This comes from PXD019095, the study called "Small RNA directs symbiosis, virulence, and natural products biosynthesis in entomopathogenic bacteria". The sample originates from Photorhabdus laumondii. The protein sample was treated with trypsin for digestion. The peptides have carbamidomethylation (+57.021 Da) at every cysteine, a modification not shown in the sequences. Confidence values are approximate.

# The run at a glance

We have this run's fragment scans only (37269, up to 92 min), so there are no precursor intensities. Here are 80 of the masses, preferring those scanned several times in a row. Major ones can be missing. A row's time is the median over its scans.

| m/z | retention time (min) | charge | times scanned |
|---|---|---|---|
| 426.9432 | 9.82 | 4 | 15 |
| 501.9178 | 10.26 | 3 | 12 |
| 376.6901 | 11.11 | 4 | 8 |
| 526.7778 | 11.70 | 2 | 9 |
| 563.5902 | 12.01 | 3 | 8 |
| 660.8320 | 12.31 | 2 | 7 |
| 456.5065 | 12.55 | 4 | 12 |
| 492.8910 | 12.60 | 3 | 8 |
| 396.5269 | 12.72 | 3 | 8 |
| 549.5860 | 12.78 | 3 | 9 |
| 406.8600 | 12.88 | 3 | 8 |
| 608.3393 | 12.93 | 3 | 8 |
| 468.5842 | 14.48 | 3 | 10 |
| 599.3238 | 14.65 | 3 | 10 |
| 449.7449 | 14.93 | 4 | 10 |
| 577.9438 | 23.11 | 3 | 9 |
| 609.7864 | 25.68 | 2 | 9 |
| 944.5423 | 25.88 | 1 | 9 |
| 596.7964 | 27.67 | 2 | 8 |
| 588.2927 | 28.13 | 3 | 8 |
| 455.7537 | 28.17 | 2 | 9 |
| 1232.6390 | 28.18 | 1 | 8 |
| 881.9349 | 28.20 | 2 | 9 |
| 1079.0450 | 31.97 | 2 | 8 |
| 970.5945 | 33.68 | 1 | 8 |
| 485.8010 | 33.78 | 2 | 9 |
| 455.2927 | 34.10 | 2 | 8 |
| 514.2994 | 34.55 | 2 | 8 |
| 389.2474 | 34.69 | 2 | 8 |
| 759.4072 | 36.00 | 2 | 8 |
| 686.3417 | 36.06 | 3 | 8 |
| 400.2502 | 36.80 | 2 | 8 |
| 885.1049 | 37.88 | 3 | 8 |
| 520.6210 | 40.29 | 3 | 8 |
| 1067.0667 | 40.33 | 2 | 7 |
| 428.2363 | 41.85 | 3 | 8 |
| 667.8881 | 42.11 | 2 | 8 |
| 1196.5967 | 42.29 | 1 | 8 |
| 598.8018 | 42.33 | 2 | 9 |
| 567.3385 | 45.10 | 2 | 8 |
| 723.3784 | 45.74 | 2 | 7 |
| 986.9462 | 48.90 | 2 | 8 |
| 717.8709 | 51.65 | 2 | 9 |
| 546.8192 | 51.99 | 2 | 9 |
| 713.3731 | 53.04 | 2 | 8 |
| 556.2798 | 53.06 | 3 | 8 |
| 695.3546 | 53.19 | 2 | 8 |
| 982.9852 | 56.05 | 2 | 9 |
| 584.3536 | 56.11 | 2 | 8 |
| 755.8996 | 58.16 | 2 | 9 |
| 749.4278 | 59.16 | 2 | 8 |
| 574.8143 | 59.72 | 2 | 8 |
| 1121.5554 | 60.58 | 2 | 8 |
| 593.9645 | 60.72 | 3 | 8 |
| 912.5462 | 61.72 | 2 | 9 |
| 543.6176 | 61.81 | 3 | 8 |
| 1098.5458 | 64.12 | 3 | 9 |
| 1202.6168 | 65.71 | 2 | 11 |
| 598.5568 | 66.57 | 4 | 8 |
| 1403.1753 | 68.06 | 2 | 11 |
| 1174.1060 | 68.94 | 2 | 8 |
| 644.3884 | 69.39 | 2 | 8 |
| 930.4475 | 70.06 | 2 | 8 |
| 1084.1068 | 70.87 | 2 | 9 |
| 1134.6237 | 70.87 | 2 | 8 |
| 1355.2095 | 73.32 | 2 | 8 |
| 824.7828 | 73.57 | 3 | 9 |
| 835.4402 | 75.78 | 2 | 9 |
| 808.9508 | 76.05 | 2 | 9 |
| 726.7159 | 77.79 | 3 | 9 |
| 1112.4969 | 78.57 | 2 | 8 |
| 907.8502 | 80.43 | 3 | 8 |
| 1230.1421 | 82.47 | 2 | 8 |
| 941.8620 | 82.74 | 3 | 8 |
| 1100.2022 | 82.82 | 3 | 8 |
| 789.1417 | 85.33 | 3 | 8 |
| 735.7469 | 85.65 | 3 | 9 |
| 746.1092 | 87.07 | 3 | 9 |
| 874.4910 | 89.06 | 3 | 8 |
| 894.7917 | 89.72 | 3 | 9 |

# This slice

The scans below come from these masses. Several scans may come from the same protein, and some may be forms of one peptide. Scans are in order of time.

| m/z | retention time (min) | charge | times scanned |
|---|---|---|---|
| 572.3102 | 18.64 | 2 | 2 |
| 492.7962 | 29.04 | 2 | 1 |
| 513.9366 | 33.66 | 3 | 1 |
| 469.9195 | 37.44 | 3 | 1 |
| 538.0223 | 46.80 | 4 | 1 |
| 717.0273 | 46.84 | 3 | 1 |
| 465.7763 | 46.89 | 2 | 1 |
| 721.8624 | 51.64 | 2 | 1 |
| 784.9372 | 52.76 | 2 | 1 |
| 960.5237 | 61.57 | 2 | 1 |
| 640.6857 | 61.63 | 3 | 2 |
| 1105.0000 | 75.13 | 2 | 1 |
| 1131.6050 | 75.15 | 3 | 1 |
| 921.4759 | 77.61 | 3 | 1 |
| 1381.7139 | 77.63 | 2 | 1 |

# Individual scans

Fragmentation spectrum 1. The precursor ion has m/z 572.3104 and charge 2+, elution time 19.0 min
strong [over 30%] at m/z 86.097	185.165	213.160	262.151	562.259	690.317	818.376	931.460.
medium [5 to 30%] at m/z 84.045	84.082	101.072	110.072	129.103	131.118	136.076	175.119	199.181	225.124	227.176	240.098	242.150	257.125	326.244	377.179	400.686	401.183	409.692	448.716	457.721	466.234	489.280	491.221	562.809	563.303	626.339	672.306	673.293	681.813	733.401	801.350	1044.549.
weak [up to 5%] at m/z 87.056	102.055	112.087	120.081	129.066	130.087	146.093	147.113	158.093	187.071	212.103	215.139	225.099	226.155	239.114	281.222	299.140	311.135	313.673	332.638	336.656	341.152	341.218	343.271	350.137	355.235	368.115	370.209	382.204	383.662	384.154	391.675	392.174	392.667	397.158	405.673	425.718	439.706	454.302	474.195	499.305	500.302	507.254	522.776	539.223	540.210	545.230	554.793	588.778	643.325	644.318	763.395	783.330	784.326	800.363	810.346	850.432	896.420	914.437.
Peak labels: 175.119 y1 +R, 262.151 y2 +S, 377.179 y3 +D, 491.221 y4 +N, 562.259 y5 +A, 690.317 y6 +Q, 818.376 y7 +Q, 409.692 y7++, 931.460 y8 +L, 466.234 y8++, 1044.549 y9 +L, 522.776 y9++, 213.160 b2 +VL, 326.244 b3 +L, 454.302 b4 +Q, 158.093 y1-NH3, 474.195 y4-NH3, 545.230 y5-NH3, 672.306 y6-H2O, 673.293 y6-NH3, 336.656 y6-H2O++, 800.363 y7-H2O, 801.350 y7-NH3, 400.686 y7-H2O++, 401.183 y7-NH3++, 914.437 y8-NH3, 457.721 y8-NH3++, 185.165 a2, 563.303 precursor-H2O++, 199.181 LL-CO internal, 227.176 LL internal, 242.150 LQ internal, 257.125 QQ internal, 355.235 LLQ internal, 370.209 LQQ internal, 84.045 Imm-Q-NH3, 86.097 Imm-L/I, 87.056 Imm-N, 101.072 Imm-Q, 112.087 Imm-R-NH3
Proposed peptide: VLLQQANDSR (confidence 99%)
Source protein: T-protein (tyrA, A0A6L9JUD2)

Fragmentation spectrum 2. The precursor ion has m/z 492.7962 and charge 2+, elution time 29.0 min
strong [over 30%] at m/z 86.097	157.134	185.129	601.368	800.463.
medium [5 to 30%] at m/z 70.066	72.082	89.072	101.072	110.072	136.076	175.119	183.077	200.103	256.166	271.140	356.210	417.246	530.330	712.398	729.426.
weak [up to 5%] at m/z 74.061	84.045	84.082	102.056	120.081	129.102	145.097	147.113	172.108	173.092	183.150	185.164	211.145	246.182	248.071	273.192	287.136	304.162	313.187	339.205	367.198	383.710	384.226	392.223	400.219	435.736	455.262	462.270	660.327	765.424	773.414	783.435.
Peak labels: 175.119 y1 +R, 304.162 y2 +E, 417.246 y3 +I, 530.330 y4 +I, 601.368 y5 +A, 729.426 y6 +Q, 800.463 y7 +A, 185.129 b2 +AI, 256.166 b3 +A, 384.226 b4 +Q, 455.262 b5 +A, 287.136 y2-NH3, 400.219 y3-NH3, 712.398 y6-NH3, 356.210 y6-H2O++, 783.435 y7-NH3, 392.223 y7-NH3++, 367.198 b4-NH3, 157.134 a2, 172.108 AQ-CO internal, 200.103 AQ internal, 271.140 AQA internal, 313.187 IAQ internal, 84.045 Imm-E-H2O, 86.097 Imm-L/I, 101.072 Imm-Q, 102.056 Imm-E
Proposed peptide: AIAQAIIER (confidence 99%)
Source protein: Cobalt-precorrin-7 (C(5))-methyltransferase (GPY51_10590, A0A6L9JMC8)

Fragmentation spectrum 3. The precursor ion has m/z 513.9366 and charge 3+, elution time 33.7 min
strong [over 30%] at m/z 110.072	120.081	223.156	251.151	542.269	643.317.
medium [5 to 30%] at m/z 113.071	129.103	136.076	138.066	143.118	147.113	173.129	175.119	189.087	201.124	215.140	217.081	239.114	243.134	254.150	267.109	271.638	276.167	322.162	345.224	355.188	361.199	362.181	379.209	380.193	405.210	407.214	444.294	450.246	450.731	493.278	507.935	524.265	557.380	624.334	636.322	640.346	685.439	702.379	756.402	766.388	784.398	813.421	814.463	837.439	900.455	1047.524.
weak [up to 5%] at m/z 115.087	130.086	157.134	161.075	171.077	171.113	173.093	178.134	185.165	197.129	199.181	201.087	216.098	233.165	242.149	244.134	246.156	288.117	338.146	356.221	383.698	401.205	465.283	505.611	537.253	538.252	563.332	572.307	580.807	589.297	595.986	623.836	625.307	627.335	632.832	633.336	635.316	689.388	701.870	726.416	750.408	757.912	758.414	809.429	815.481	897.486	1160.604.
Peak labels: 175.119 y1 +R, 276.167 y2 +T, 405.210 y3 +E, 542.269 y4 +H, 271.638 y4++, 643.317 y5 +T, 322.162 y5++, 756.402 y6 +I, 813.421 y7 +G, 407.214 y7++, 900.455 y8 +S, 450.731 y8++, 1047.524 y9 +F, 524.265 y9++, 1160.604 y10 +I, 580.807 y10++, 701.870 y12++ +LE, 251.151 b2 +HL, 380.193 b3 +E, 493.278 b4 +I, 640.346 b5 +F, 784.398 b7 +SG, 897.486 b8 +I, 625.307 y5-H2O, 636.322 y11-H2O++, 362.181 b3-H2O, 355.188 b6-H2O++, 766.388 b7-H2O, 383.698 b7-H2O++, 223.156 a2, 465.283 a4, 507.935 precursor-H2O+++, 143.118 GI-CO internal, 171.113 GI internal, 197.129 IT-H2O internal, 215.140 IT internal, 239.114 TH internal, 243.134 LE internal, 267.109 HE internal, 356.221 LEI internal, 110.072 Imm-H, 120.081 Imm-F, 244.134 LE internal isotope
Proposed peptide: HLEIFSGITHETR (confidence 99%)
Source protein: Cobalt-precorrin-7 (C(5))-methyltransferase (GPY51_10590, A0A6L9JMC8)

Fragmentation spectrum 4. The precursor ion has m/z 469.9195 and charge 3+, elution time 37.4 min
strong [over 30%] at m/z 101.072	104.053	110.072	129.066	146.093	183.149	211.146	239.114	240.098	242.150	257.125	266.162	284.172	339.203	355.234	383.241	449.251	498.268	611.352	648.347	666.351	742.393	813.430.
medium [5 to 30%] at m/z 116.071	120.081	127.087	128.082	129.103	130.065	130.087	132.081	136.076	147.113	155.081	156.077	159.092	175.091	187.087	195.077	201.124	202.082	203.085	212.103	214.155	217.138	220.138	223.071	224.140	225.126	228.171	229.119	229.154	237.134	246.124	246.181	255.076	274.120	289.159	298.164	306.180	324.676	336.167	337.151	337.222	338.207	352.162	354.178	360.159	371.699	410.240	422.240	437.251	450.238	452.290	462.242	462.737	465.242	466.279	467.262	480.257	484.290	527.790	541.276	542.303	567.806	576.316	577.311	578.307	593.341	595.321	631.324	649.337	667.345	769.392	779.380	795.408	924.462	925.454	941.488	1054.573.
Peak labels: 147.113 y1 +K, 284.172 y2 +H, 383.241 y3 +V, 498.268 y4 +D, 611.352 y5 +L, 306.180 y5++, 742.393 y6 +M, 371.699 y6++, 813.430 y7 +A, 941.488 y8 +Q, 1054.573 y9 +L, 527.790 y9++, 576.316 y10++ +P, 257.125 b2 +QQ, 354.178 b3 +P, 467.262 b4 +L, 595.321 b5 +Q, 666.351 b6 +A, 631.324 b11++, 129.103 y1-H2O, 130.087 y1-NH3, 266.162 y2-H2O, 480.257 y4-H2O, 593.341 y5-H2O, 924.462 y8-NH3, 462.242 y8-H2O++, 462.737 y8-NH3++, 567.806 y10-NH3++, 239.114 b2-H2O, 240.098 b2-NH3, 336.167 b3-H2O, 337.151 b3-NH3, 449.251 b4-H2O, 450.238 b4-NH3, 577.311 b5-H2O, 648.347 b6-H2O, 649.337 b6-NH3, 101.072 a1, 175.091 AM-CO internal, 183.149 PL-CO internal, 201.124 LD-CO internal, 203.085 AM internal, 211.146 PL internal, 214.155 LQ-CO internal, 229.119 LD internal, 237.134 VH internal, 242.150 LQ internal, 339.203 QPL internal, 352.162 DVH internal, 360.159 MLD internal, 410.240 PLQA internal, 465.242 LDVH internal, 541.276 PLQAM internal, 104.053 Imm-M, 110.072 Imm-H, 578.307 b5-H2O isotope, 667.345 b6 isotope, 925.454 y8-NH3 isotope
Proposed peptide: QQPLQAMLDVHK (confidence 99%)
Source protein: T-protein (tyrA, A0A6L9JUD2)

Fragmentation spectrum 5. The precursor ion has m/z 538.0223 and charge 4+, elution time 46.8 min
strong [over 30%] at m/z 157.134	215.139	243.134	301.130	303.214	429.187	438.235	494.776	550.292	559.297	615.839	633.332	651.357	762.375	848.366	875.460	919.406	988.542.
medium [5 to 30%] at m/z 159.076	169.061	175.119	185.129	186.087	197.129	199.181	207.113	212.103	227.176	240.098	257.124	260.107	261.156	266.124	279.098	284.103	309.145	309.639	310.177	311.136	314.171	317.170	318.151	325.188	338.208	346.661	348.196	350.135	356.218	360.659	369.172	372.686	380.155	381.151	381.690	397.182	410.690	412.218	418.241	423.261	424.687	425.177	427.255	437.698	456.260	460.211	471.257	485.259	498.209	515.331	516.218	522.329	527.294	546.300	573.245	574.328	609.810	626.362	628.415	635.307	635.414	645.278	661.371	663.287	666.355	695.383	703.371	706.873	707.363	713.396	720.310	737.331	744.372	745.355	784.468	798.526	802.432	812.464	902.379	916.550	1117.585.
Peak labels: 175.119 y1 +R, 303.214 y2 +K, 418.241 y3 +D, 546.300 y4 +Q, 633.332 y5 +S, 317.170 y5++, 762.375 y6 +E, 381.690 y6++, 875.460 y7 +L, 438.235 y7++, 988.542 y8 +I, 494.776 y8++, 1117.585 y9 +E, 559.297 y9++, 615.839 y10++ +L, 651.357 y11++ +A, 301.130 b2 +YH, 429.187 b3 +Q, 516.218 b4 +S, 663.287 b5 +F, 720.310 b6 +G, 360.659 b6++, 848.366 b7 +Q, 424.687 b7++, 919.406 b8 +A, 460.211 b8++, 745.355 y6-NH3, 372.686 y6-H2O++, 550.292 y9-H2O++, 706.873 y12-NH3++, 498.209 b4-H2O, 645.278 b5-H2O, 902.379 b8-NH3, 157.134 AL-CO internal, 185.129 AL internal, 186.087 GQ internal, 199.181 IL-CO internal, 215.139 LE-CO internal, 227.176 IL internal, 243.134 LE internal, 257.124 GQA internal, 266.124 HQ internal, 314.171 ALE internal, 338.208 LEI-H2O internal, 356.218 LEI internal, 427.255 ALEI internal, 485.259 EILE internal, 707.363 y12-NH3++ isotope
Proposed peptide: YHQSFGQALEILESQDKR (confidence 99%)
Source protein: T-protein (tyrA, A0A6L9JUD2)

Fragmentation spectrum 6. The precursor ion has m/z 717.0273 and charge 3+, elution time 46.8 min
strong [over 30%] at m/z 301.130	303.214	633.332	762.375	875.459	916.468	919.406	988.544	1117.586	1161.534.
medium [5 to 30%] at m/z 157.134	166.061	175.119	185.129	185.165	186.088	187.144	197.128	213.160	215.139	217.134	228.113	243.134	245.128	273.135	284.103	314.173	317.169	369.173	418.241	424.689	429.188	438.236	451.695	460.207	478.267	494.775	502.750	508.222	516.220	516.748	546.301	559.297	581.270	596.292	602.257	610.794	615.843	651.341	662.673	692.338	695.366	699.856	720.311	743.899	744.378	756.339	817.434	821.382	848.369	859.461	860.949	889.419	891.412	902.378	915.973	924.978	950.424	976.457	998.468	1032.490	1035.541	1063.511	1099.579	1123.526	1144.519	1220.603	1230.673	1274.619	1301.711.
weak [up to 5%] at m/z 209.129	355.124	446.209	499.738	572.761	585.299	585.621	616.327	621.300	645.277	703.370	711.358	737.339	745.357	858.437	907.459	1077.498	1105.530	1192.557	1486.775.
The same neutral mass as scan 5, in a different charge state and at about the same time. Recurring here: scan 5's y6, y7, y7++, y8, y8++, y9, y9++ and y10++.
Peak labels: 175.119 y1 +R, 303.214 y2 +K, 418.241 y3 +D, 546.301 y4 +Q, 633.332 y5 +S, 317.169 y5++, 762.375 y6 +E, 875.459 y7 +L, 438.236 y7++, 988.544 y8 +I, 494.775 y8++, 1117.586 y9 +E, 559.297 y9++, 1230.673 y10 +L, 615.843 y10++, 1301.711 y11 +A, 1486.775 y13 +GQ, 743.899 y13++, 817.434 y14++ +F, 860.949 y15++ +S, 924.978 y16++ +Q, 662.673 y17+++ +H, 301.130 b2 +YH, 429.188 b3 +Q, 516.220 b4 +S, 720.311 b6 +FG, 848.369 b7 +Q, 424.689 b7++, 919.406 b8 +A, 460.207 b8++, 1032.490 b9 +L, 516.748 b9++, 1161.534 b10 +E, 581.270 b10++, 1274.619 b11 +I, 858.437 y7-NH3, 1099.579 y9-H2O, 915.973 y16-H2O++, 916.468 y16-NH3++, 645.277 b5-H2O, 902.378 b8-NH3, 451.695 b8-NH3++, 572.761 b10-NH3++, 273.135 a2, 891.412 a8, 711.358 precursor-NH3+++, 157.134 AL-CO internal, 185.129 AL internal, 186.088 GQ internal, 215.139 LE-CO internal, 243.134 LE internal, 314.173 ALE internal
Proposed peptide: YHQSFGQALEILESQDKR (confidence 99%)
Source protein: T-protein (tyrA, A0A6L9JUD2)

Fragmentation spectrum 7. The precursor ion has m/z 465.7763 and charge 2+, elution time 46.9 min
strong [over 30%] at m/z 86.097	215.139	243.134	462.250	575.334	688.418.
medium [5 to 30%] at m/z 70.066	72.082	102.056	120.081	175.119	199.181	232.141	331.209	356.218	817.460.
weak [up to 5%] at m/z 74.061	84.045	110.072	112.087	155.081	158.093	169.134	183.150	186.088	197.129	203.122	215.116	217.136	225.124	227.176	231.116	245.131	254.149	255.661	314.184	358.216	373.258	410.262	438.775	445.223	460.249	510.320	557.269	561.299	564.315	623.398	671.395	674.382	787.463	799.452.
Peak labels: 175.119 y1 +R, 232.141 y2 +G, 331.209 y3 +V, 462.250 y4 +M, 575.334 y5 +I, 688.418 y6 +L, 817.460 y7 +E, 243.134 b2 +LE, 356.218 b3 +L, 158.093 y1-NH3, 215.116 y2-NH3, 314.184 y3-NH3, 445.223 y4-NH3, 671.395 y6-NH3, 799.452 y7-H2O, 225.124 b2-H2O, 215.139 a2, 199.181 LI-CO internal, 203.122 MV-CO internal, 217.136 IM-CO internal, 227.176 LI internal, 231.116 MV internal, 245.131 IM internal, 358.216 LIM internal, 72.082 Imm-V, 84.045 Imm-E-H2O, 86.097 Imm-L/I, 102.056 Imm-E, 112.087 Imm-R-NH3
Proposed peptide: LELIMVGR (confidence 99%)
Source protein: T-protein (tyrA, A0A6L9JUD2)
Apparently also in the isolation window: ANLNPVLITGVER (3+), giving 186.088 b2, 460.249 y4, 561.299 y5, 674.382 y6, 787.463 y7

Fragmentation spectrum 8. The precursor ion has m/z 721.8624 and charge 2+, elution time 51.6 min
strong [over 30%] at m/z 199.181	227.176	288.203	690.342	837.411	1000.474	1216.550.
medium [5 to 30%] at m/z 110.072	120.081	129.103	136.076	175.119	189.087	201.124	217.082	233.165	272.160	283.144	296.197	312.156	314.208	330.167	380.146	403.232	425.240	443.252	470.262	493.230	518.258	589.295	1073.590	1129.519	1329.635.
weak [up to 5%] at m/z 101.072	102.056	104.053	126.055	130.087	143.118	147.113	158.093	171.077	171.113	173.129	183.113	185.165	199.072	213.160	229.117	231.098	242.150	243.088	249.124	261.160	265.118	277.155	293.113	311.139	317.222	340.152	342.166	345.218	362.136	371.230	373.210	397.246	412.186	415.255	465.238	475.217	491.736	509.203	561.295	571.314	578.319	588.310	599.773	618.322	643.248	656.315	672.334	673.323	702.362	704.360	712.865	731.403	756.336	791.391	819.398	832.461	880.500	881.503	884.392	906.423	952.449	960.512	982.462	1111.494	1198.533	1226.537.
Peak labels: 175.119 y1 +R, 288.203 y2 +L, 403.232 y3 +D, 518.258 y4 +D, 589.295 y5 +A, 690.342 y6 +T, 837.411 y7 +F, 1000.474 y8 +Y, 1129.519 y9 +E, 1216.550 y10 +S, 1329.635 y11 +L, 227.176 b2 +LL, 314.208 b3 +S, 443.252 b4 +E, 158.093 y1-NH3, 672.334 y6-H2O, 673.323 y6-NH3, 819.398 y7-H2O, 982.462 y8-H2O, 491.736 y8-H2O++, 1198.533 y10-H2O, 599.773 y10-H2O++, 656.315 y11-H2O++, 296.197 b3-H2O, 425.240 b4-H2O, 588.310 b5-H2O, 199.181 a2, 415.255 a4, 173.129 LS-CO internal, 183.113 LS-H2O internal, 189.087 SE-CO internal, 199.072 SE-H2O internal, 201.124 LS internal, 217.082 SE internal, 229.117 DL internal, 249.124 FT internal, 265.118 EY-CO internal, 283.144 YF-CO internal, 293.113 EY internal, 311.139 YF internal, 312.156 LSE-H2O internal, 330.167 LSE internal, 362.136 SEY-H2O internal, 380.146 SEY internal, 412.186 YFT internal, 493.230 LSEY internal, 102.056 Imm-E, 120.081 Imm-F, 136.076 Imm-Y
Proposed peptide: LLSEYFTADDLR (confidence 99%)
Source protein: Cobalt-precorrin-7 (C(5))-methyltransferase (GPY51_10590, A0A6L9JMC8)

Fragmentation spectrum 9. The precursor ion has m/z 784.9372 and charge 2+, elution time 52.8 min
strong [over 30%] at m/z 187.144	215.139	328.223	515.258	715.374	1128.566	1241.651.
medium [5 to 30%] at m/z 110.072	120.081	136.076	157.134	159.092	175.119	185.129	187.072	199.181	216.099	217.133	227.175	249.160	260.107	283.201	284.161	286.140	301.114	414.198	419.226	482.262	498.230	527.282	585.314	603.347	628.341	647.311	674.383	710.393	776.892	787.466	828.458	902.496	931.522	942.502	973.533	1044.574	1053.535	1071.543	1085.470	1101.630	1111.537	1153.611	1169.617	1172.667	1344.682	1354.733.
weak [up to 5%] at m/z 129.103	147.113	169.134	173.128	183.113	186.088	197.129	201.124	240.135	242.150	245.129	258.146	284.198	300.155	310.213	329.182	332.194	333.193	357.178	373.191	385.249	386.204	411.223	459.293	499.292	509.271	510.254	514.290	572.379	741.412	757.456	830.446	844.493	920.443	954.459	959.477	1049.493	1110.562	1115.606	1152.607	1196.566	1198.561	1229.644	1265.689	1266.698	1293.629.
Peak labels: 175.119 y1 +R, 515.258 y4 +PNE, 628.341 y5 +L, 715.374 y6 +S, 828.458 y7 +L, 942.502 y8 +N, 1071.543 y9 +E, 1128.566 y10 +G, 1241.651 y11 +I, 1354.733 y12 +I, 215.139 b2 +TL, 328.223 b3 +I, 741.412 b7, 498.230 y4-NH3, 1053.535 y9-H2O, 1110.562 y10-H2O, 1111.537 y10-NH3, 197.129 b2-H2O, 310.213 b3-H2O, 187.144 a2, 173.128 LS-CO internal, 183.113 LS-H2O internal, 187.072 GE internal, 199.181 LI-CO internal, 201.124 LS internal, 227.175 LI internal, 284.198 IIG internal, 300.155 IGE internal, 301.114 GEN internal, 357.178 ENL internal, 414.198 IGEN internal
Proposed peptide: TLIIGENLSLPNER (confidence 99%)
Source protein: Cobalt-precorrin-7 (C(5))-methyltransferase (GPY51_10590, A0A6L9JMC8)

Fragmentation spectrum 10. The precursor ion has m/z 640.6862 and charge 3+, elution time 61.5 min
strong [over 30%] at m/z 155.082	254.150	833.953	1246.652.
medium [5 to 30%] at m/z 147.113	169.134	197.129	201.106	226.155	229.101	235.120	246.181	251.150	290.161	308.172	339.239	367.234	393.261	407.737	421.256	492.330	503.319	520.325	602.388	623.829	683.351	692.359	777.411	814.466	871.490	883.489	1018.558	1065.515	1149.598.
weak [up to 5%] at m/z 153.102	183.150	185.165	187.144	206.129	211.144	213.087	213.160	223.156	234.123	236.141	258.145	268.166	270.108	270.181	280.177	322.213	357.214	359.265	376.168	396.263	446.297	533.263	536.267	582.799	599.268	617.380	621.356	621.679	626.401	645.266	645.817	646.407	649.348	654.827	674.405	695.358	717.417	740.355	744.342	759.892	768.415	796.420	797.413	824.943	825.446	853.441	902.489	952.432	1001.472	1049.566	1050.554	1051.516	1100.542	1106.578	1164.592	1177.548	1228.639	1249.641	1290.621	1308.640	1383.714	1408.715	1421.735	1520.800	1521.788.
Peak labels: 147.113 y1 +K, 246.181 y2 +V, 359.265 y3 +L, 446.297 y4 +S, 503.319 y5 +G, 602.388 y6 +V, 717.417 y7 +D, 814.466 y8 +P, 407.737 y8++, 871.490 y9 +G, 1018.558 y10 +F, 1149.598 y11 +M, 1246.652 y12 +P, 623.829 y12++, 1383.714 y13 +H, 692.359 y13++, 777.411 y15++ +GL, 833.953 y16++ +L, 883.489 y17++ +V, 621.679 y18+++ +P, 155.082 b2 +GP, 254.150 b3 +V, 367.234 b4 +L, 674.405 b7 +GLH, 902.489 b9 +PM, 1049.566 b10 +F, 1106.578 b11 +G, 1228.639 y12-H2O, 683.351 y13-H2O++, 824.943 y16-H2O++, 825.446 y16-NH3++, 236.141 b3-H2O, 226.155 a3, 339.239 a4, 646.407 a7, 169.134 PV-CO internal, 185.165 VL-CO internal, 197.129 PV internal, 201.106 PM-CO internal, 213.087 PD internal, 213.160 VL internal, 223.156 LH-CO internal, 229.101 PM internal, 235.120 HP internal, 251.150 LH internal, 258.145 GSL internal, 270.108 GPD internal, 270.181 VLG internal, 308.172 GLH internal, 357.214 VGSL internal, 376.168 PMF internal, 421.256 LGLH internal, 617.380 PVLGLH internal, 645.266 PMFGPD internal, 1050.554 b10 isotope
Proposed peptide: GPVLGLHPMFGPDVGSLVK (confidence 99%)
Source protein: T-protein (tyrA, A0A6L9JUD2)

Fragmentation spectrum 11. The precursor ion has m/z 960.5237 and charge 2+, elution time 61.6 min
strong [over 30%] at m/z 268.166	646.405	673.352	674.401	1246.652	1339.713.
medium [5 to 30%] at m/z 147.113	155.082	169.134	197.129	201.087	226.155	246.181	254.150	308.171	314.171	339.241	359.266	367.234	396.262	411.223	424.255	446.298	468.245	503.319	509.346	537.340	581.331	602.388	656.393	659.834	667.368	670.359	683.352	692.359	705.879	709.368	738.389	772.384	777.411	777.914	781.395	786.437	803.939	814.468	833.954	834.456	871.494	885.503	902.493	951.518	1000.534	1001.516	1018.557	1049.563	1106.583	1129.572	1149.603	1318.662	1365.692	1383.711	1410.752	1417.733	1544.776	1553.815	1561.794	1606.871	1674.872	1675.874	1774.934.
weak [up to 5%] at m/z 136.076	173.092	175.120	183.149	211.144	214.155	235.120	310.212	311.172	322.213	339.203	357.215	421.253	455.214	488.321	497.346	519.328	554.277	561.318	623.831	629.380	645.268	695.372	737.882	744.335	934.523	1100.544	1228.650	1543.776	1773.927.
The same neutral mass as scan 10, at another charge and at about the same time. Shared peaks include that scan's y10, y11, y12, y12++, y13, y13++, y15++ and y16++.
Peak labels: 147.113 y1 +K, 246.181 y2 +V, 359.266 y3 +L, 446.298 y4 +S, 503.319 y5 +G, 602.388 y6 +V, 814.468 y8 +PD, 871.494 y9 +G, 1018.557 y10 +F, 1149.603 y11 +M, 1246.652 y12 +P, 623.831 y12++, 1383.711 y13 +H, 692.359 y13++, 1553.815 y15 +GL, 777.411 y15++, 833.954 y16++ +L, 155.082 b2 +GP, 254.150 b3 +V, 367.234 b4 +L, 424.255 b5 +G, 537.340 b6 +L, 674.401 b7 +H, 902.493 b9 +PM, 1049.563 b10 +F, 1106.583 b11 +G, 1318.662 b13 +PD, 659.834 b13++, 1417.733 b14 +V, 709.368 b14++, 737.882 b15++ +G, 1561.794 b16 +S, 781.395 b16++, 1674.872 b17 +L, 1773.927 b18 +V, 1228.650 y12-H2O, 1365.692 y13-H2O, 683.352 y13-H2O++, 519.328 b6-H2O, 656.393 b7-H2O, 1543.776 b16-H2O, 772.384 b16-H2O++, 226.155 a3, 339.241 a4, 396.262 a5, 509.346 a6, 646.405 a7, 951.518 precursor-H2O++, 169.134 PV-CO internal, 197.129 PV internal, 235.120 HP internal, 308.171 GLH internal, 310.212 PVL internal, 357.215 VGSL internal, 421.253 LGLH internal, 645.268 PMFGPD internal, 738.389 b15++ isotope, 777.914 y15++ isotope, 834.456 y16++ isotope, 1544.776 b16-H2O isotope, 1675.874 b17 isotope, 1774.934 b18 isotope
Proposed peptide: GPVLGLHPMFGPDVGSLVK (confidence 99%)
Source protein: T-protein (tyrA, A0A6L9JUD2)

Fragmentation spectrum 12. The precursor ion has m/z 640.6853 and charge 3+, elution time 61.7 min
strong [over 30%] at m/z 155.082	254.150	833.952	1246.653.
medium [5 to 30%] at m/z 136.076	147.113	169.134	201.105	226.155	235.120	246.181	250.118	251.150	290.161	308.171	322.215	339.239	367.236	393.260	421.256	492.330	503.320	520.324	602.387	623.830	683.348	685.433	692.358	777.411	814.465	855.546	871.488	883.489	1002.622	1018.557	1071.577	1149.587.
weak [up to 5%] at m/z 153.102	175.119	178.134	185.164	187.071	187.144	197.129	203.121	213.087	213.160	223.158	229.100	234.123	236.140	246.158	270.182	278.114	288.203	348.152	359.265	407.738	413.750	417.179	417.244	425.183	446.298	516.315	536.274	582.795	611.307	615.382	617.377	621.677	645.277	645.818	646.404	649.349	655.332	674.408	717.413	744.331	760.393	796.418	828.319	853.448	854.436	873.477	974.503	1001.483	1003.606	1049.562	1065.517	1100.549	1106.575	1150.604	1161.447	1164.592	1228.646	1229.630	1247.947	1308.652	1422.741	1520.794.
Same neutral mass as scan 11, in a different charge state and at about the same time. Recurring here: scan 11's y9, y10, y11, y12, y12++, y13++, y15++ and y16++.
Peak labels: 147.113 y1 +K, 246.181 y2 +V, 359.265 y3 +L, 446.298 y4 +S, 503.320 y5 +G, 602.387 y6 +V, 717.413 y7 +D, 814.465 y8 +P, 407.738 y8++, 871.488 y9 +G, 1018.557 y10 +F, 1149.587 y11 +M, 1246.653 y12 +P, 623.830 y12++, 692.358 y13++ +H, 777.411 y15++ +GL, 833.952 y16++ +L, 883.489 y17++ +V, 621.677 y18+++ +P, 155.082 b2 +GP, 254.150 b3 +V, 367.236 b4 +L, 1049.562 b10, 1106.575 b11 +G, 1228.646 y12-H2O, 1229.630 y12-NH3, 683.348 y13-H2O++, 236.140 b3-H2O, 226.155 a3, 339.239 a4, 169.134 PV-CO internal, 185.164 VL-CO internal, 197.129 PV internal, 201.105 PM-CO internal, 213.087 PD internal, 213.160 VL internal, 223.158 LH-CO internal, 229.100 PM internal, 235.120 HP internal, 251.150 LH internal, 270.182 VLG internal, 308.171 GLH internal, 417.179 FGPD internal, 421.256 LGLH internal, 617.377 PVLGLH internal, 645.277 PMFGPD internal, 1150.604 y11 isotope
Proposed peptide: GPVLGLHPMFGPDVGSLVK (confidence 99%)
Source protein: T-protein (tyrA, A0A6L9JUD2)

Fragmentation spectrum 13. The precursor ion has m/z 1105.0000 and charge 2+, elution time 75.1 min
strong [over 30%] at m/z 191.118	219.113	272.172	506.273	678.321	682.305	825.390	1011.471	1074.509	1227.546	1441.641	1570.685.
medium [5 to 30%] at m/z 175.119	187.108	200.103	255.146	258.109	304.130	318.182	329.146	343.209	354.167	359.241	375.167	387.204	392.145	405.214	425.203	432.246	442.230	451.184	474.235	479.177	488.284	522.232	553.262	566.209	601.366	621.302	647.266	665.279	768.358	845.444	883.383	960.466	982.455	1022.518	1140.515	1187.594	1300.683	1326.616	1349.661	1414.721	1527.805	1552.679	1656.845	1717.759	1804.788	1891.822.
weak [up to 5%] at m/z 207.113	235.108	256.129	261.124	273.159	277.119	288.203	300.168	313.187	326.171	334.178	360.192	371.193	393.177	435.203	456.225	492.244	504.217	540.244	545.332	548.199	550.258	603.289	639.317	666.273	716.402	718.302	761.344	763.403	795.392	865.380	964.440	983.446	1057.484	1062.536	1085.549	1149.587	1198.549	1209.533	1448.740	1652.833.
Peak labels: 175.119 y1 +R, 272.172 y2 +P, 343.209 y3 +A, 506.273 y4 +Y, 621.302 y5 +D, 678.321 y6 +G, 825.390 y7 +F, 1011.471 y8 +W, 1140.515 y9 +E, 1227.546 y10 +S, 1326.616 y11 +V, 1441.641 y12 +D, 1570.685 y13 +E, 1717.759 y14 +F, 1804.788 y15 +S, 1891.822 y16 +S, 219.113 b2 +AF, 318.182 b3 +V, 405.214 b4 +S, 492.244 b5 +S, 639.317 b6 +F, 768.358 b7 +E, 883.383 b8 +D, 982.455 b9 +V, 255.146 y2-NH3, 603.289 y5-H2O, 1209.533 y10-H2O, 1552.679 y13-H2O, 300.168 b3-H2O, 387.204 b4-H2O, 474.235 b5-H2O, 865.380 b8-H2O, 964.440 b9-H2O, 191.118 a2, 187.108 VS internal, 207.113 SF-CO internal, 235.108 SF internal, 277.119 FE internal, 334.178 FVS internal, 392.145 FED internal, 451.184 SSFE internal, 479.177 SFED internal, 983.446 b9 isotope
Proposed peptide: AFVSSFEDVSEWFGDYAPR (confidence 99%)
Source protein: T-protein (tyrA, A0A6L9JUD2)

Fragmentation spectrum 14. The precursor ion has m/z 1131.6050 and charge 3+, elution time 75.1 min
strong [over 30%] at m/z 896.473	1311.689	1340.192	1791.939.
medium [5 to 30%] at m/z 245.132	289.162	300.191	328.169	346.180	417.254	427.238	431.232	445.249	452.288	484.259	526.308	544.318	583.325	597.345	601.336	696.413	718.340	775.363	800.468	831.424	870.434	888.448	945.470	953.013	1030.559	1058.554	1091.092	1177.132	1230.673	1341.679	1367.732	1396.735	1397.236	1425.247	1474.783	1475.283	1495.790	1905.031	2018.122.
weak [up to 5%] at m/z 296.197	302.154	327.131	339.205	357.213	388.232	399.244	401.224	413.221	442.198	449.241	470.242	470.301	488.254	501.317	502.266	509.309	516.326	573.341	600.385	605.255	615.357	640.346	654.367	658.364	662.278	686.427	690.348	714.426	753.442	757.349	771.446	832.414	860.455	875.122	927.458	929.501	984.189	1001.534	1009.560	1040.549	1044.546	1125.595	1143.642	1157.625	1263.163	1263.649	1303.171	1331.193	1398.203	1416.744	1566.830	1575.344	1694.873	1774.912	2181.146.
Peak labels: 289.162 y3 +GGR, 388.232 y4 +V, 501.317 y5 +L, 600.385 y6 +V, 800.468 y8 +AE, 929.501 y9 +E, 1030.559 y10 +T, 1143.642 y11 +I, 1230.673 y12 +S, 1367.732 y13 +H, 1495.790 y14 +Q, 1566.830 y15 +A, 1694.873 y16 +Q, 1791.939 y17 +P, 896.473 y17++, 1905.031 y18 +I, 953.013 y18++, 2018.122 y19 +L, 1009.560 y19++, 1091.092 y20++ +Y, 1177.132 y22++ +TA, 1263.163 y24++ +GD, 1311.689 y25++ +P, 1340.192 y26++ +G, 1396.735 y27++ +I, 1425.247 y28++ +G, 1474.783 y29++ +V, 245.132 b2 +MI, 346.180 b3 +T, 445.249 b4 +V, 544.318 b5 +V, 601.336 b6 +G, 714.426 b7 +I, 771.446 b8 +G, 1040.549 b11 +PGD, 1125.595 b22++, 1774.912 y17-NH3, 1303.171 y25-NH3++, 1331.193 y26-H2O++, 1416.744 y28-NH3++, 328.169 b3-H2O, 427.238 b4-H2O, 526.308 b5-H2O, 583.325 b6-H2O, 696.413 b7-H2O, 753.442 b8-H2O, 417.254 a4, 516.326 a5, 573.341 a6, 686.427 a7, 300.191 TVV internal, 327.131 GPGD internal, 339.205 IPQ internal, 357.213 TVVG internal, 442.198 PGDTA internal, 449.241 TAYL internal, 452.288 LIPQ internal, 605.255 PGDTAY internal, 1263.649 y24++ isotope, 1397.236 y27++ isotope, 1475.283 y29++ isotope
Proposed peptide: MITVVGIGPGDTAYLIPQAQHSITEAEVLVGGR (confidence 99%)
Source protein: Cobalt-precorrin-7 (C(5))-methyltransferase (GPY51_10590, A0A6L9JMC8)

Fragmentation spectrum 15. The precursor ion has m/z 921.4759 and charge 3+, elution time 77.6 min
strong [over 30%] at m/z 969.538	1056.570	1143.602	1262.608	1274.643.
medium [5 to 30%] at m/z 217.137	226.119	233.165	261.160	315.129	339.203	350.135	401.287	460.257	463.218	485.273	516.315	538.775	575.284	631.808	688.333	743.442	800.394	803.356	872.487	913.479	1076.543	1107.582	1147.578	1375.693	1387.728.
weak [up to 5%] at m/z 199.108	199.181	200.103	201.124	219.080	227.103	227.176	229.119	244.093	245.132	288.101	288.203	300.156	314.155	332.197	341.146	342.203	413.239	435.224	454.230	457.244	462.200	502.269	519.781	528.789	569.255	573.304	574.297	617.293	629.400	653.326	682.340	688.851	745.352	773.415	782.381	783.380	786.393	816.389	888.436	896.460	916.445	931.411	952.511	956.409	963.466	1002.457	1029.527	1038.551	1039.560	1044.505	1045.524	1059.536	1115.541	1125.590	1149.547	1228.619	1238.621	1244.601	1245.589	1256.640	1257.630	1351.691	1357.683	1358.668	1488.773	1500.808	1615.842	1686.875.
Peak labels: 288.203 y2 +IR, 401.287 y3 +L, 516.315 y4 +D, 629.400 y5 +I, 743.442 y6 +N, 872.487 y7 +E, 969.538 y8 +P, 485.273 y8++, 1056.570 y9 +S, 528.789 y9++, 1143.602 y10 +S, 1274.643 y11 +M, 1387.728 y12 +I, 1500.808 y13 +I, 1615.842 y14 +D, 1686.875 y15 +A, 261.160 b2 +LF, 332.197 b3 +A, 460.257 b4 +Q, 575.284 b5 +D, 800.394 b7 +PQ, 913.479 b8 +L, 1076.543 b9 +Y, 1147.578 b10 +A, 1262.608 b11 +D, 1375.693 b12 +I, 1488.773 b13 +I, 952.511 y8-NH3, 1038.551 y9-H2O, 519.781 y9-H2O++, 1125.590 y10-H2O, 1256.640 y11-H2O, 782.381 b7-H2O, 896.460 b8-NH3, 1244.601 b11-H2O, 1245.589 b11-NH3, 1357.683 b12-H2O, 1358.668 b12-NH3, 233.165 a2, 199.108 PE-CO internal, 199.181 II-CO internal, 200.103 AQ internal, 201.124 DI-CO internal, 217.137 IM-CO internal, 219.080 MS internal, 226.119 PQ internal, 227.103 PE internal, 227.176 II internal, 229.119 DI internal, 244.093 QD internal, 245.132 IM internal, 300.156 ADI internal, 315.129 AQD internal, 339.203 PQL internal, 341.146 QDP internal, 342.203 DII internal, 350.135 YAD internal, 413.239 ADII internal, 454.230 DPQL internal, 462.200 FAQD internal, 463.218 LYAD internal, 502.269 PQLY internal, 569.255 PENID internal, 573.304 PQLYA internal, 682.340 PENIDL internal, 688.333 PQLYAD internal, 1039.560 y9-H2O isotope, 1257.630 y11-H2O isotope
Proposed peptide: LFAQDPQLYADIIMSSPENIDLIR (confidence 99%)
Source protein: T-protein (tyrA, A0A6L9JUD2)

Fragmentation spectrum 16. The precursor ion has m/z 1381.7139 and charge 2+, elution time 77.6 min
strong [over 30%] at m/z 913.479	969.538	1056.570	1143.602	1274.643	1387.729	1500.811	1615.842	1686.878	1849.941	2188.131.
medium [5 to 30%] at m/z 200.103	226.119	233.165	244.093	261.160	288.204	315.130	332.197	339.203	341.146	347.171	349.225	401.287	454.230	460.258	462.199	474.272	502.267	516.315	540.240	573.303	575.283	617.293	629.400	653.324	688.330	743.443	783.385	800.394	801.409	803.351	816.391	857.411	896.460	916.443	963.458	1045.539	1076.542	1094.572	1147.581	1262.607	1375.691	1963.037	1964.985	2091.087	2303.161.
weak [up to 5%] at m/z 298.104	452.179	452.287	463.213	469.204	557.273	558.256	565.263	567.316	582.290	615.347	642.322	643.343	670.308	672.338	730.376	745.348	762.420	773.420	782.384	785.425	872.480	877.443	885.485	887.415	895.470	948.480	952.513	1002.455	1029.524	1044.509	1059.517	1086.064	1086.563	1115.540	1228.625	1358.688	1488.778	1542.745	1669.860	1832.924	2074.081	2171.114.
The same neutral mass as scan 15, in a different charge state and at about the same time. The peaks in common include that scan's y8, y9, y10, y11, y12, y13, y14 and y15.
Peak labels: 288.204 y2 +IR, 401.287 y3 +L, 516.315 y4 +D, 629.400 y5 +I, 743.443 y6 +N, 872.480 y7 +E, 969.538 y8 +P, 1056.570 y9 +S, 1143.602 y10 +S, 1274.643 y11 +M, 1387.729 y12 +I, 1500.811 y13 +I, 1615.842 y14 +D, 1686.878 y15 +A, 1849.941 y16 +Y, 1963.037 y17 +L, 2091.087 y18 +Q, 2188.131 y19 +P, 1094.572 y19++, 2303.161 y20 +D, 261.160 b2 +LF, 332.197 b3 +A, 460.258 b4 +Q, 575.283 b5 +D, 672.338 b6 +P, 800.394 b7 +Q, 913.479 b8 +L, 1076.542 b9 +Y, 1147.581 b10 +A, 1262.607 b11 +D, 1375.691 b12 +I, 1488.778 b13 +I, 952.513 y8-NH3, 1669.860 y15-NH3, 1832.924 y16-NH3, 2171.114 y19-NH3, 1086.064 y19-NH3++, 557.273 b5-H2O, 558.256 b5-NH3, 782.384 b7-H2O, 895.470 b8-H2O, 896.460 b8-NH3, 1059.517 b9-NH3, 233.165 a2, 885.485 a8, 200.103 AQ internal, 226.119 PQ internal, 244.093 QD internal, 315.130 AQD internal, 339.203 PQL internal, 341.146 QDP internal, 347.171 FAQ internal, 454.230 DPQL internal, 462.199 FAQD internal, 463.213 LYAD internal, 469.204 QDPQ internal, 502.267 PQLY internal, 573.303 PQLYA internal, 688.330 PQLYAD internal, 801.409 b7 isotope, 1086.563 y19-NH3++ isotope
Proposed peptide: LFAQDPQLYADIIMSSPENIDLIR (confidence 99%)
Source protein: T-protein (tyrA, A0A6L9JUD2)

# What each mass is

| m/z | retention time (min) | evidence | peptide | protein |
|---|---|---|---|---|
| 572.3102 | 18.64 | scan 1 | VLLQQANDSR | tyrA |
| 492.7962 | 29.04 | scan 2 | AIAQAIIER | Cobalt-precorrin-7 (C(5))-methyltransferase (A0A6L9JMC8) |
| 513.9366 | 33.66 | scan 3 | HLEIFSGITHETR | Cobalt-precorrin-7 (C(5))-methyltransferase (A0A6L9JMC8) |
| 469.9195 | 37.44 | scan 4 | QQPLQAMLDVHK | tyrA |
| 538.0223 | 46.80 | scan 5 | YHQSFGQALEILESQDKR | tyrA |
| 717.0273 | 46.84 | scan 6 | YHQSFGQALEILESQDKR | tyrA |
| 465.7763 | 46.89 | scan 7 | LELIMVGR | tyrA |
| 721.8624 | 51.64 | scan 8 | LLSEYFTADDLR | Cobalt-precorrin-7 (C(5))-methyltransferase (A0A6L9JMC8) |
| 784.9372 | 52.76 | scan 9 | TLIIGENLSLPNER | Cobalt-precorrin-7 (C(5))-methyltransferase (A0A6L9JMC8) |
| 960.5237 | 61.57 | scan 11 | GPVLGLHPMFGPDVGSLVK | tyrA |
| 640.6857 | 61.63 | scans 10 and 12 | GPVLGLHPMFGPDVGSLVK | tyrA |
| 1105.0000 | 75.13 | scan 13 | AFVSSFEDVSEWFGDYAPR | tyrA |
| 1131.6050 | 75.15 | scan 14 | MITVVGIGPGDTAYLIPQAQHSITEAEVLVGGR | Cobalt-precorrin-7 (C(5))-methyltransferase (A0A6L9JMC8) |
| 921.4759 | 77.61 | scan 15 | LFAQDPQLYADIIMSSPENIDLIR | tyrA |
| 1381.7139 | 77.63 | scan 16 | LFAQDPQLYADIIMSSPENIDLIR | tyrA |

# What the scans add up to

- Scans 1, 4, 5, 6, 7, 10, 11, 12, 13, 15 and 16: 7 peptides of T-protein (tyrA, A0A6L9JUD2). These scans cover residues 179-209, 287-318, 320-356 and 363-372 of its 373 residues.
- Scans 2, 3, 8, 9 and 14: 5 peptides of Cobalt-precorrin-7 (C(5))-methyltransferase (GPY51_10590, A0A6L9JMC8). These scans cover residues 1-33, 35-47, 84-95, 150-158 and 163-176 of its 200 residues.